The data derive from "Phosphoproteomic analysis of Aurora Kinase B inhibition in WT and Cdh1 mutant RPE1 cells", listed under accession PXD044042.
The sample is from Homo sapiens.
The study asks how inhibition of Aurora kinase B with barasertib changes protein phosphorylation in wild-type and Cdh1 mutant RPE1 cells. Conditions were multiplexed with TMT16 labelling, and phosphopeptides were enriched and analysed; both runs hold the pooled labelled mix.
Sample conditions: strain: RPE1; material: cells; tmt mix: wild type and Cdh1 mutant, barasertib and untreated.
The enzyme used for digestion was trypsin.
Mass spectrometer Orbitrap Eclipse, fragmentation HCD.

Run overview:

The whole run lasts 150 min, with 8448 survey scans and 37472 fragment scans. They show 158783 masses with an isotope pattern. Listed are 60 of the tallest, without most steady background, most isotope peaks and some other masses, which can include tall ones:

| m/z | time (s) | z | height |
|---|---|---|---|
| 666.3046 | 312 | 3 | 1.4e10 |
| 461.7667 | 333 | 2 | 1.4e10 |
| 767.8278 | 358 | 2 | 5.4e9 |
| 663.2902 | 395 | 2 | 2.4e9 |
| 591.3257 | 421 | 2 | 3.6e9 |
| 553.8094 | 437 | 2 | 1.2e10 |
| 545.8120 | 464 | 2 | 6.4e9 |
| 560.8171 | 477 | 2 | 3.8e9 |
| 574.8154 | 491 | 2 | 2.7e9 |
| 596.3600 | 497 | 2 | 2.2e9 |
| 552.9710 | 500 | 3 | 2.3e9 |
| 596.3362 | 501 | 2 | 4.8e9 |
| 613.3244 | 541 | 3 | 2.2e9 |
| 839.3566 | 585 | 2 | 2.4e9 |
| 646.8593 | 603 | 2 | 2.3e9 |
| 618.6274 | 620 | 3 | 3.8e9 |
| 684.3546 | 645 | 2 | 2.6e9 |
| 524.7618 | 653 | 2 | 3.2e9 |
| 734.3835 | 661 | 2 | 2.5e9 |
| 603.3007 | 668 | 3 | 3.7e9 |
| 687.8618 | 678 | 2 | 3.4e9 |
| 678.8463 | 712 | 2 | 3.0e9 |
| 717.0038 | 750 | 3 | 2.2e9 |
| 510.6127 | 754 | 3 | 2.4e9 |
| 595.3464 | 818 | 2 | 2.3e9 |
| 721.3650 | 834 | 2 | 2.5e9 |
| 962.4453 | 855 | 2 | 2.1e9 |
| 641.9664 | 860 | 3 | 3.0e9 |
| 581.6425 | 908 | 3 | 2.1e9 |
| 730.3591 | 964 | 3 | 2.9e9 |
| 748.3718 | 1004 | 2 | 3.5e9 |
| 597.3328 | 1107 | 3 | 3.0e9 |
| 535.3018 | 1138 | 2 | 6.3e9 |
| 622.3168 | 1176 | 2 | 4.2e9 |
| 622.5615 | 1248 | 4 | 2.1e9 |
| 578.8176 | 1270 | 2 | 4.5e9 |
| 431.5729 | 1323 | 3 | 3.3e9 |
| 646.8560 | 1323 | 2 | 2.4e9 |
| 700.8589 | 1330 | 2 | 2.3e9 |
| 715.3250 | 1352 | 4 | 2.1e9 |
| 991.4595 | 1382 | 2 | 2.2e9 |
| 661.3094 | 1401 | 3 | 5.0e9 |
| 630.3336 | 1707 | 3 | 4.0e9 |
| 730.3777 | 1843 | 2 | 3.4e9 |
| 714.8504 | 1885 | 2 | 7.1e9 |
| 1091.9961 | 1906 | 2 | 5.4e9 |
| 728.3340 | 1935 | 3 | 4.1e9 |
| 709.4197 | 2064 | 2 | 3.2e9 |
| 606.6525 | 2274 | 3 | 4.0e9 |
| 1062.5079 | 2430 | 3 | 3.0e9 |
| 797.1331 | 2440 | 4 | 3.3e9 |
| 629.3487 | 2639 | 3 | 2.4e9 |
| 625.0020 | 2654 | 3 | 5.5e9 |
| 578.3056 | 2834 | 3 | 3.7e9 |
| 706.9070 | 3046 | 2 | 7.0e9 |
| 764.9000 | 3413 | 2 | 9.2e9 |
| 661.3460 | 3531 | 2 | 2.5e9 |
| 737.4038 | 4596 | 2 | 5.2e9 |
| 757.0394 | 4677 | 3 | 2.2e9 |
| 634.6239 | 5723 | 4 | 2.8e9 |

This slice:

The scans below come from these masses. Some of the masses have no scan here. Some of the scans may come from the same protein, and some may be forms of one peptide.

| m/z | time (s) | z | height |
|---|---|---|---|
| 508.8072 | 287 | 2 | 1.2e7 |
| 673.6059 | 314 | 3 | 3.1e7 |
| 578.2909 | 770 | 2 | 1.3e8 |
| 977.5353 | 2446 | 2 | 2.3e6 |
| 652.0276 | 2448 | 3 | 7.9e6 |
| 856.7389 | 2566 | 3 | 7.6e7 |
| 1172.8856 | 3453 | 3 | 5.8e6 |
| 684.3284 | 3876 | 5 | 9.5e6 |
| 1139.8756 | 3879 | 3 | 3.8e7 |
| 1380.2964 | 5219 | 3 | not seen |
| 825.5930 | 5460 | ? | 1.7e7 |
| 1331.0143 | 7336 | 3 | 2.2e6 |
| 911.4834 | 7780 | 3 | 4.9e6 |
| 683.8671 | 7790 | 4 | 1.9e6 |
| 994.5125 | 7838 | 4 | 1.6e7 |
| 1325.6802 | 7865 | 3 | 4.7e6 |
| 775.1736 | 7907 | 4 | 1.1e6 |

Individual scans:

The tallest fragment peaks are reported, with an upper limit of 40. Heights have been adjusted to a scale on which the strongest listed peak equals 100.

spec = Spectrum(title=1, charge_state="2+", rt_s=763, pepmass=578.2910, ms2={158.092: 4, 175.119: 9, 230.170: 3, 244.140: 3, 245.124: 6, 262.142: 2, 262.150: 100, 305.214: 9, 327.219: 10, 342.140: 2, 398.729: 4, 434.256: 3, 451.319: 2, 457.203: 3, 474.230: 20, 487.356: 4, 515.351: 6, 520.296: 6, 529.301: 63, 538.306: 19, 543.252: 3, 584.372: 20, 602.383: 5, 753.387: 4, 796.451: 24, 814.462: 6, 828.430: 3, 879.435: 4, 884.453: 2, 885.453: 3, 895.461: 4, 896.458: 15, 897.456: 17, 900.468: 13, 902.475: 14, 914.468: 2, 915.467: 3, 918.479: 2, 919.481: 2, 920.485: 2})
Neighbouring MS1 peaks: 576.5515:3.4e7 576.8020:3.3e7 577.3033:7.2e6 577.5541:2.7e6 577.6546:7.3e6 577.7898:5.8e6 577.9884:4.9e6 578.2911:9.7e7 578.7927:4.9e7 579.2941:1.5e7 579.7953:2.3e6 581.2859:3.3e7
Candidates:
#1 [TMTpro]-SQQMDSR | 0.40
From: Transcription factor TFIIIB component B'' homolog (BDP1, A6H8Y1), if the peptide is right
Annotation: 262.150: y2, 305.214: cleaved tag, 175.119: y1, 245.124: y2-NH3, 520.296: b2, 158.092: y1-NH3, 244.140: y2-H2O

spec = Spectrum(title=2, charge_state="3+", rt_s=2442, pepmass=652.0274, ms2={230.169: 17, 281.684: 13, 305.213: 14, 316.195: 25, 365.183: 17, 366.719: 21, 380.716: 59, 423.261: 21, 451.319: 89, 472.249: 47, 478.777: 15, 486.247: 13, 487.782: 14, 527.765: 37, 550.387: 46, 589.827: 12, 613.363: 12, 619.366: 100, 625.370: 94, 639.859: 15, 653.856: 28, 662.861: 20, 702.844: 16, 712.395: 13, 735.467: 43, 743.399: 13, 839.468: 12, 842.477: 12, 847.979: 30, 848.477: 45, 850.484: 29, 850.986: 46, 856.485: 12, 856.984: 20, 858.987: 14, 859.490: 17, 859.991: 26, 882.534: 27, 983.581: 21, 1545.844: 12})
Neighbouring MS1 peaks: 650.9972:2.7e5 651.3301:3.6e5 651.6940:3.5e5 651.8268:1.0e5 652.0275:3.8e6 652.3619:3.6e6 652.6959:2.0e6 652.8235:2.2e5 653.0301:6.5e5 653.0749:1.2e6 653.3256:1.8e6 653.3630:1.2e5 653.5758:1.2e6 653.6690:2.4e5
Candidates:
#1 [TMTpro]-TRS[Phospho]EITFGQVK[TMTpro] | 0.95
From: Mitogen-activated protein kinase kinase kinase kinase 3 (MAP4K3, Q8IVH8)
Annotation: 619.366: precursor-H3PO4(3+), 451.319: y1, 380.716: b4-H3PO4(2+), 550.387: y2, 735.467: y4, 527.765: b6-H2O(2+), 653.856: b9-H3PO4(2+), 882.534: y5, 316.195: b3-H3PO4(2+), 983.581: y6, 365.183: b3(2+), 702.844: b9(2+), 305.213: cleaved tag, 487.782: b6-H3PO4(2+), 486.247: b5(2+), 281.684: b2(2+), 589.827: b8-H3PO4(2+), 613.363: y8(2+)

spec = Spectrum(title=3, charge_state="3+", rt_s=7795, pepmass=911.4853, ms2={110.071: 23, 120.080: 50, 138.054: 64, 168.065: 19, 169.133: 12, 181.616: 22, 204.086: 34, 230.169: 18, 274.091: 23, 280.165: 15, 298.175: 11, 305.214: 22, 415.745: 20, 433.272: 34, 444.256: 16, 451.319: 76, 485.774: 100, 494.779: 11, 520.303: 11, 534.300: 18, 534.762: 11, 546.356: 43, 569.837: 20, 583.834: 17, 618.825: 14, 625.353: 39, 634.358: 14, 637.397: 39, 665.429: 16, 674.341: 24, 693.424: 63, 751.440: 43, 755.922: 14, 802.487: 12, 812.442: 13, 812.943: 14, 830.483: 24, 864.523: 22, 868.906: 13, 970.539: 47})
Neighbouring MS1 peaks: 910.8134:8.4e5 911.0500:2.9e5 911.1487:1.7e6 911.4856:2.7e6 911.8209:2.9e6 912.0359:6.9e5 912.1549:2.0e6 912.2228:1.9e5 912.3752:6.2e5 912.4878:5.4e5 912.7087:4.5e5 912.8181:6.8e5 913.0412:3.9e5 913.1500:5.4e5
Candidates:
#1 [TMTpro]-QLFHGT[Phospho]PVTIENFLNWK[TMTpro] | 0.99
From: RWD domain-containing protein 1 (RWDD1, Q9H446)
Annotation: 485.774: b6-H3PO4(2+), 451.319: y1, 693.424: b3, 120.080: imm F, 970.539: b6-H3PO4, 546.356: b2, 751.440: y3, 637.397: y2, 433.272: b1, 674.341: b9-H2O(2+), 830.483: b4, 110.071: imm H, 305.214: cleaved tag, 864.523: y4, 415.745: b4(2+), 534.300: b7-H3PO4(2+), 583.834: b8-H3PO4(2+), 665.429: a3, 444.256: b5(2+), 280.165: int. PVT-H2O, 812.943: b12-H3PO4(2+) 13C, 634.358: b9-H3PO4(2+), 812.442: b12-H3PO4(2+), 802.487: a4, 534.762: b6(2+), 298.175: int. PVT

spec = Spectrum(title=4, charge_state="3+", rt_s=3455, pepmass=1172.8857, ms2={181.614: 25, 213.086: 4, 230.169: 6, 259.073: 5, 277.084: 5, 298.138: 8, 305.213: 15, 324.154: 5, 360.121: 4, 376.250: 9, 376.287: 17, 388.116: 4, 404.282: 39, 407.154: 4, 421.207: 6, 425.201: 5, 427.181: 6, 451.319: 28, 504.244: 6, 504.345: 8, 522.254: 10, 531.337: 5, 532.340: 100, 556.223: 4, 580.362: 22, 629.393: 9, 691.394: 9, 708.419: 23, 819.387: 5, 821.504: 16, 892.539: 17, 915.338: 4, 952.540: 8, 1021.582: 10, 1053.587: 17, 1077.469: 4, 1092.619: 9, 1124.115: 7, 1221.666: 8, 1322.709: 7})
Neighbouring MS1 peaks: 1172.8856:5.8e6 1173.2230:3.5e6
Candidates:
#1 [TMTpro]-VQPPPETPAEEEM[Oxidation]ET[Phospho]ETEAEALQEK[TMTpro] | 0.80
#2 [TMTpro]-VQPPPET[Phospho]PAEEEM[Oxidation]ETETEAEALQEK[TMTpro] | 0.10
#3 [TMTpro]-VQPPPETPAEEEM[Oxidation]ETET[Phospho]EAEALQEK[TMTpro] | 0.05
From: Proline-, glutamic acid- and leucine-rich protein 1 (PELP1, Q8IZL8)
Annotation (first sequence): 532.340: b2, 404.282: b1, 451.319: y1, 708.419: y3, 580.362: y2, 892.539: y5, 1053.587: b7, 376.287: a1, 821.504: y4, 305.213: cleaved tag, 522.254: int. PPPET, 1021.582: y6, 1092.619: y7, 629.393: b3, 691.394: y3-NH3, 952.540: b6, 1221.666: b9, 504.345: a2, 298.138: int. PAE, 1322.709: y9, 421.207: int. PPPE, 427.181: int. PAEE, 425.201: int. PPET, 277.084: int. EM[Oxidation], 324.154: int. PPE, 259.073: int. EM[Oxidation]-H2O, 556.223: int. PAEEE

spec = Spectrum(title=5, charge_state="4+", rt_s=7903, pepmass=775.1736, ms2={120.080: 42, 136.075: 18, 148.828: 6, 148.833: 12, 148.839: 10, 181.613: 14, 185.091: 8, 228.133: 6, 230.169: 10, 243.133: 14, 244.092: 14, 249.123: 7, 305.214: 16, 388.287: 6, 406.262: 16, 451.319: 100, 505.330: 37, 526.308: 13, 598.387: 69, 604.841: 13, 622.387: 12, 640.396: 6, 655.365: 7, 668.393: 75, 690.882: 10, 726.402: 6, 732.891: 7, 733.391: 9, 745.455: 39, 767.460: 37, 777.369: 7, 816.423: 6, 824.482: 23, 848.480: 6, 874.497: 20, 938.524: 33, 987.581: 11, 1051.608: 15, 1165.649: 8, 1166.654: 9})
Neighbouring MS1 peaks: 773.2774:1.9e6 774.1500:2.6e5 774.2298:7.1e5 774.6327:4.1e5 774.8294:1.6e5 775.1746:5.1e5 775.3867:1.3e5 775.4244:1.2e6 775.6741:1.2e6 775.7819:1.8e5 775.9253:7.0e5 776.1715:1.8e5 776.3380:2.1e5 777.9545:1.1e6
Candidates:
#1 [TMTpro]-TVYVGNLNSQTTTADQLLEFFK[TMTpro] | 0.99
From: Splicing regulatory glutamine/lysine-rich protein 1 (SREK1, Q8WXA9)
Annotation: 451.319: y1, 668.393: b3, 598.387: y2, 120.080: imm F, 745.455: y3, 767.460: b4, 505.330: b2, 938.524: b6, 824.482: b5, 874.497: y4, 136.075: imm Y, 305.214: cleaved tag, 406.262: b1, 1051.608: b7, 243.133: int. LE, 244.092: int. DQ, 987.581: y5, 1166.654: b8 13C, 1165.649: b8, 640.396: a3, 228.133: int. NL

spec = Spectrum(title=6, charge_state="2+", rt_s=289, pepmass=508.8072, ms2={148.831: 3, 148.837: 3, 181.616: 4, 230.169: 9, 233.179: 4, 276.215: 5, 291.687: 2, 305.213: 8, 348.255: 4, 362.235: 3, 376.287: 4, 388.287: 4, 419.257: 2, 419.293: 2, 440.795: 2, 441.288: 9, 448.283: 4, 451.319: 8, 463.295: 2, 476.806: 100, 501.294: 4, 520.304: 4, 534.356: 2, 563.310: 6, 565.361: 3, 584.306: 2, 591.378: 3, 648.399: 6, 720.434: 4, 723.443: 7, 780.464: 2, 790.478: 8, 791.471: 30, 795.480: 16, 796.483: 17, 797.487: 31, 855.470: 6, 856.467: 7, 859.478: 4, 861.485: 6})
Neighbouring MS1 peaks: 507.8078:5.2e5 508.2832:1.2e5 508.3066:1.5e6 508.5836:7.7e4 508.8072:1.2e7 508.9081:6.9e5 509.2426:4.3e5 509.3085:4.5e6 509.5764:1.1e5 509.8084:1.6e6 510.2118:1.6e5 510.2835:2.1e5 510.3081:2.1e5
Candidates:
#1 [Acetyl]-LAANPGK[TMTpro] | 0.35
From: RISC-loading complex subunit TARBP2 (TARBP2, Q15633), if the peptide is right
Annotation: 790.478: y5, 451.319: y1, 305.213: cleaved tag

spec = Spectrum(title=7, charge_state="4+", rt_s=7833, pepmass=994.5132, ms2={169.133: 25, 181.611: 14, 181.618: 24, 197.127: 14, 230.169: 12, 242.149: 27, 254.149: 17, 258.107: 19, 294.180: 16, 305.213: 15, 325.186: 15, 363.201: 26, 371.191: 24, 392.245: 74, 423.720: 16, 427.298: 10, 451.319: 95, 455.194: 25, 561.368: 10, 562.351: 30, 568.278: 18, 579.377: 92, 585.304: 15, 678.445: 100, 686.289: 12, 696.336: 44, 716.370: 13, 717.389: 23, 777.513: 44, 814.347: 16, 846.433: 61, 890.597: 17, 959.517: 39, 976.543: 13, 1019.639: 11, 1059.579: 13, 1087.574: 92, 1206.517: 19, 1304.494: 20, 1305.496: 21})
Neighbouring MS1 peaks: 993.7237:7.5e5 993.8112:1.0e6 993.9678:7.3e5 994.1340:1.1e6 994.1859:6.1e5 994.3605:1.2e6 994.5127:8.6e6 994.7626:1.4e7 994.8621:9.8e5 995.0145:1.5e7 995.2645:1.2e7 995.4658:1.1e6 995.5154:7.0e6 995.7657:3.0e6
Candidates:
#1 [TMTpro]-SPPMELQPPVS[Phospho]PQQSEC[Carbamidomethyl]NPVGALQELVVQK[TMTpro] | 0.75
#2 [TMTpro]-SPPMELQPPVSPQQS[Phospho]EC[Carbamidomethyl]NPVGALQELVVQK[TMTpro] | 0.15
From: RISC-loading complex subunit TARBP2 (TARBP2, Q15633)
Annotation (first sequence): 678.445: y3, 451.319: y1, 1087.574: b7, 579.377: y2, 392.245: b1, 846.433: b5, 696.336: int. PPMELQ, 777.513: y4, 959.517: b6, 562.351: y2-NH3, 242.149: int. LQ, 455.194: int. PPME, 169.133: int. PV-CO, 371.191: int. ELQ, 717.389: b4, 258.107: int. QE, 568.278: int. PPMEL, 890.597: y5, 254.149: int. PVG, 294.180: int. PPV, 325.186: int. PVGA, 305.213: cleaved tag, 197.127: int. PV, 1059.579: a7, 686.289: int. PPVS[Phospho]PQ, 1019.639: y6, 561.368: y2-H2O

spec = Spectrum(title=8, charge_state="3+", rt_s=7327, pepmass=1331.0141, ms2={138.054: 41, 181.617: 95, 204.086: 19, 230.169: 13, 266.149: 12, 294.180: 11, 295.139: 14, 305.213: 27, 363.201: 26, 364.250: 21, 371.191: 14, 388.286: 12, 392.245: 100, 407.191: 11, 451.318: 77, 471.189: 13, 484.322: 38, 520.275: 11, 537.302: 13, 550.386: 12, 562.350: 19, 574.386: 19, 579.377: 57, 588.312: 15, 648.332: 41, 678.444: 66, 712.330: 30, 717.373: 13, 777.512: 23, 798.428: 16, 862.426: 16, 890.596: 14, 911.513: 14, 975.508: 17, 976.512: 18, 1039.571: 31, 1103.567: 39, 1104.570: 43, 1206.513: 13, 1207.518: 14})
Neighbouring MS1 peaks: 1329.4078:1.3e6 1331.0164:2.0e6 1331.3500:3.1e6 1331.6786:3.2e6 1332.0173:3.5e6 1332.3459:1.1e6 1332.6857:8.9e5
Candidates:
#1 [TMTpro]-SPPM[Oxidation]ELQPPVS[Phospho]PQQSEC[Carbamidomethyl]NPVGALQELVVQK[TMTpro] | 0.80
#2 [TMTpro]-SPPM[Oxidation]ELQPPVSPQQS[Phospho]EC[Carbamidomethyl]NPVGALQELVVQK[TMTpro] | 0.10
From: RISC-loading complex subunit TARBP2 (TARBP2, Q15633)
Annotation (first sequence): 392.245: b1, 451.318: y1, 678.444: y3, 579.377: y2, 1104.570: b7 13C, 1103.567: b7, 1039.571: b7-CH4SO, 712.330: int. PPM[Oxidation]ELQ, 305.213: cleaved tag, 777.512: y4, 364.250: a1, 562.350: y2-NH3, 976.512: b6 13C, 975.508: b6, 862.426: b5, 798.428: b5-CH4SO, 911.513: b6-CH4SO, 371.191: int. ELQ, 890.596: y5, 471.189: int. PPM[Oxidation]E, 294.180: int. PPV

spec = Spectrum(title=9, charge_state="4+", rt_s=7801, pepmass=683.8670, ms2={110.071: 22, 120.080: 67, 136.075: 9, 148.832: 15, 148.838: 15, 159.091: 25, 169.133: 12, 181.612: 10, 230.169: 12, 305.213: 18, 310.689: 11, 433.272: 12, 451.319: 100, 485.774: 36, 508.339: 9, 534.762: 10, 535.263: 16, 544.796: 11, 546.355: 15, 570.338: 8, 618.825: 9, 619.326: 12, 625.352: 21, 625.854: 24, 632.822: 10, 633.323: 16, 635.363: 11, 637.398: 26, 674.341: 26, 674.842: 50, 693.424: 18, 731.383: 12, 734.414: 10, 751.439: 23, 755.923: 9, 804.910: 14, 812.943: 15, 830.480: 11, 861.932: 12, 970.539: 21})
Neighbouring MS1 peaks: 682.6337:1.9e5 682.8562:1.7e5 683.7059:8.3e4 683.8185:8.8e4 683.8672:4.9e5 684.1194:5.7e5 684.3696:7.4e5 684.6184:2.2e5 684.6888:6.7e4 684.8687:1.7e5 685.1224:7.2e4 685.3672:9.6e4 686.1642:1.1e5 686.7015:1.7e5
Same neutral mass as scan 3, at another charge and at about the same time. The peaks in common include that scan's b1, b2, b3, b4, b6(2+), y1, y2 and y3.
Candidates:
#1 [TMTpro]-QLFHGT[Phospho]PVTIENFLNWK[TMTpro] | 0.99
From: RWD domain-containing protein 1 (RWDD1, Q9H446)
Annotation: 451.319: y1, 120.080: imm F, 485.774: b6-H3PO4(2+), 674.341: b9-H2O(2+), 637.398: y2, 159.091: imm W, 751.439: y3, 110.071: imm H, 970.539: b6-H3PO4, 305.213: cleaved tag, 693.424: b3, 546.355: b2, 619.326: y7-NH3(2+), 433.272: b1, 830.480: b4, 310.689: y2-NH3(2+), 534.762: b6(2+), 734.414: y3-NH3, 632.822: b8(2+)

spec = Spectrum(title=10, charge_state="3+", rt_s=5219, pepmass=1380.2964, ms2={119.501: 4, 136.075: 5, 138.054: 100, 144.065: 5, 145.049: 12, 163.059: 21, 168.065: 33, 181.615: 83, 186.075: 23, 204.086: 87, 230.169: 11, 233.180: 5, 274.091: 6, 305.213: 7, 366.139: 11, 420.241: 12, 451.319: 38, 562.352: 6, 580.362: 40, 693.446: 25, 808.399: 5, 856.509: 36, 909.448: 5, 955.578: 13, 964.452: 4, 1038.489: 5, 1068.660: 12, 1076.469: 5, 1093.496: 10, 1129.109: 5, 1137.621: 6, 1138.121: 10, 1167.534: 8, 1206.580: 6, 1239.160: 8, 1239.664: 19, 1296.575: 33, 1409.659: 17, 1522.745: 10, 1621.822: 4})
Candidates:
#1 [TMTpro]-DN[Glycan:HexNAc2Hex9]ATEEEILVYLEK[TMTpro] | 0.90
From: Prosaposin (PSAP, P07602)
Annotation: 138.054: ox HexNAc fragment, 204.086: ox HexNAc, 580.362: y2, 451.319: y1, 856.509: y4, 168.065: ox HexNAc-2H2O, 693.446: y3, 186.075: ox HexNAc-H2O, 1239.664: Y1(2+) 13C, 955.578: y5, 1068.660: y6, 420.241: b1, 366.139: ox HexHexNAc, 1138.121: Y0(2+) 13C, 1093.496: b7, 1239.160: Y1(2+), 305.213: cleaved tag, 1206.580: b8, 1137.621: Y0(2+), 562.352: y2-H2O, 136.075: imm Y, 144.065: ox HexNAc fragment, 1076.469: b7-NH3, 964.452: b6

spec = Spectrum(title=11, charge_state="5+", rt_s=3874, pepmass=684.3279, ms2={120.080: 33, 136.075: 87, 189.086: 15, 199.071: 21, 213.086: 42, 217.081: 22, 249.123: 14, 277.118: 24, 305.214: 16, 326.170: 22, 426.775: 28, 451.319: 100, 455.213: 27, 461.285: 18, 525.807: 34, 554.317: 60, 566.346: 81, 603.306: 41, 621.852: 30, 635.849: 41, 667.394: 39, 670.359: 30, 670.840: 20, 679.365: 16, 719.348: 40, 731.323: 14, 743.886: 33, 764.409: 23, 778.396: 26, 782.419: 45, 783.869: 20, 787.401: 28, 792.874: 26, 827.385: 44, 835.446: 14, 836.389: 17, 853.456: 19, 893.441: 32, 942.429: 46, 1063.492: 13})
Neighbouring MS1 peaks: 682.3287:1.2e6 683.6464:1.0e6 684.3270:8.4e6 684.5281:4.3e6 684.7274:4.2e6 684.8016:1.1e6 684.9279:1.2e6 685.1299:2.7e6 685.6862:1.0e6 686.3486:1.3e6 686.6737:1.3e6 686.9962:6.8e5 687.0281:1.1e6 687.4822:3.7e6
Candidates:
#1 [TMTpro]-K[TMTpro]DS[Phospho]EGYSESPDLEFEYADTDK[TMTpro] | 0.99
From: Striatin-interacting protein 1 (STRIP1, Q5VSL9)
Annotation: 451.319: y1, 136.075: imm Y, 566.346: y2, 554.317: b5-H3PO4(2+), 942.429: b11(2+), 782.419: y4, 827.385: b9-H2O(2+), 213.086: int. PD, 635.849: b6-H3PO4(2+), 603.306: b5(2+), 719.348: b7-H2O(2+), 667.394: y3, 525.807: b4-H3PO4(2+), 120.080: imm F, 743.886: b8-H3PO4(2+), 893.441: b11-H3PO4(2+), 787.401: b9-H3PO4(2+), 426.775: b2(2+), 455.213: int. PDLE, 792.874: b8(2+), 277.118: int. EF, 764.409: y4-H2O, 326.170: int. PDL, 217.081: int. SE, 199.071: int. SE-H2O, 783.869: b8-H2O(2+), 853.456: y5, 461.285: b3-H3PO4(2+), 836.389: b9(2+), 679.365: b7-H3PO4(2+), 305.214: cleaved tag, 189.086: int. SE-CO, 835.446: y5-H2O, 731.323: int. PDLEFE, 249.123: int. EF-CO, 1063.492: b13(2+)

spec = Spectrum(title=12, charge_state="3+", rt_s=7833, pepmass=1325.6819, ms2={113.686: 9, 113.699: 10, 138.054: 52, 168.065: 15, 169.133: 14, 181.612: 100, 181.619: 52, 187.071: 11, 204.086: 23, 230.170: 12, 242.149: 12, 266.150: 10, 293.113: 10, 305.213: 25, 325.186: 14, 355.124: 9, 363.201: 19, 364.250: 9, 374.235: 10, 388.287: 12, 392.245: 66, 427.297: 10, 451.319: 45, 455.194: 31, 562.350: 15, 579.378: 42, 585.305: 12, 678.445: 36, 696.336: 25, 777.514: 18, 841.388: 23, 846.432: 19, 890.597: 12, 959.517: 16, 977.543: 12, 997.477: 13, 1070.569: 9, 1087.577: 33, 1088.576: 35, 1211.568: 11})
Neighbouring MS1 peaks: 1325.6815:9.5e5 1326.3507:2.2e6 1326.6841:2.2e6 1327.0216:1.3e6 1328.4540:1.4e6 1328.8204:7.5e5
Candidates:
#1 [TMTpro]-SPPMELQPPVS[Phospho]PQQSEC[Carbamidomethyl]NPVGALQELVVQK[TMTpro] | 0.75
#2 [TMTpro]-SPPMELQPPVSPQQS[Phospho]EC[Carbamidomethyl]NPVGALQELVVQK[TMTpro] | 0.10
From: RISC-loading complex subunit TARBP2 (TARBP2, Q15633)
Annotation (first sequence): 392.245: b1, 451.319: y1, 579.378: y2, 678.445: y3, 1088.576: b7 13C, 1087.577: b7, 455.194: int. PPME, 696.336: int. PPMELQ, 305.213: cleaved tag, 846.432: b5, 777.514: y4, 959.517: b6, 562.350: y2-NH3, 325.186: int. PVGA, 890.597: y5, 242.149: int. GAL, 364.250: a1

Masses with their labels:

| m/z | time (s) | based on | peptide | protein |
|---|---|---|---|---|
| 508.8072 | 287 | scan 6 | [Acetyl]-LAANPGK[TMTpro] (only a guess) | TARBP2, if the peptide is right |
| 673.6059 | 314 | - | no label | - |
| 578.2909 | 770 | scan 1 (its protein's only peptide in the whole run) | [TMTpro]-SQQMDSR (only a guess) | BDP1, if the peptide is right (rests on one peptide) |
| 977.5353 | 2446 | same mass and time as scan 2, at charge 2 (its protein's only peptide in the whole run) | [TMTpro]-TRS[Phospho]EITFGQVK[TMTpro] | MAP4K3 (rests on one peptide) |
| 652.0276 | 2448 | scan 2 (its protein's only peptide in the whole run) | [TMTpro]-TRS[Phospho]EITFGQVK[TMTpro] | MAP4K3 (rests on one peptide) |
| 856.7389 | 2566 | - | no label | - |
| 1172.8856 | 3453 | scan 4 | [TMTpro]-VQPPPETPAEEEM[Oxidation]ET[Phospho]ETEAEALQEK[TMTpro] (site uncertain) | PELP1 |
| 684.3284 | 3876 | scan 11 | [TMTpro]-K[TMTpro]DS[Phospho]EGYSESPDLEFEYADTDK[TMTpro] | STRIP1 |
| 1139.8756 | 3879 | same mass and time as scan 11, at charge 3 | [TMTpro]-K[TMTpro]DS[Phospho]EGYSESPDLEFEYADTDK[TMTpro] | STRIP1 |
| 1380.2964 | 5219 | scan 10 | [TMTpro]-DN[Glycan:HexNAc2Hex9]ATEEEILVYLEK[TMTpro] | PSAP |
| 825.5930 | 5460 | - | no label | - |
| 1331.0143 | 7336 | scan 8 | [TMTpro]-SPPM[Oxidation]ELQPPVS[Phospho]PQQSEC[Carbamidomethyl]NPVGALQELVVQK[TMTpro] (site uncertain) | TARBP2 |
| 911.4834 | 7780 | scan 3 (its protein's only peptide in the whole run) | [TMTpro]-QLFHGT[Phospho]PVTIENFLNWK[TMTpro] | RWDD1 (rests on one peptide) |
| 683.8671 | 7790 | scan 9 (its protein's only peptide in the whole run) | [TMTpro]-QLFHGT[Phospho]PVTIENFLNWK[TMTpro] | RWDD1 (rests on one peptide) |
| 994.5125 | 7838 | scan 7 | [TMTpro]-SPPMELQPPVS[Phospho]PQQSEC[Carbamidomethyl]NPVGALQELVVQK[TMTpro] (site uncertain) | TARBP2 |
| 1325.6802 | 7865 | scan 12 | [TMTpro]-SPPMELQPPVS[Phospho]PQQSEC[Carbamidomethyl]NPVGALQELVVQK[TMTpro] (site uncertain) | TARBP2 |
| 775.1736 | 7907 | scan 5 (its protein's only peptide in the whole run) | [TMTpro]-TVYVGNLNSQTTTADQLLEFFK[TMTpro] | SREK1 (rests on one peptide) |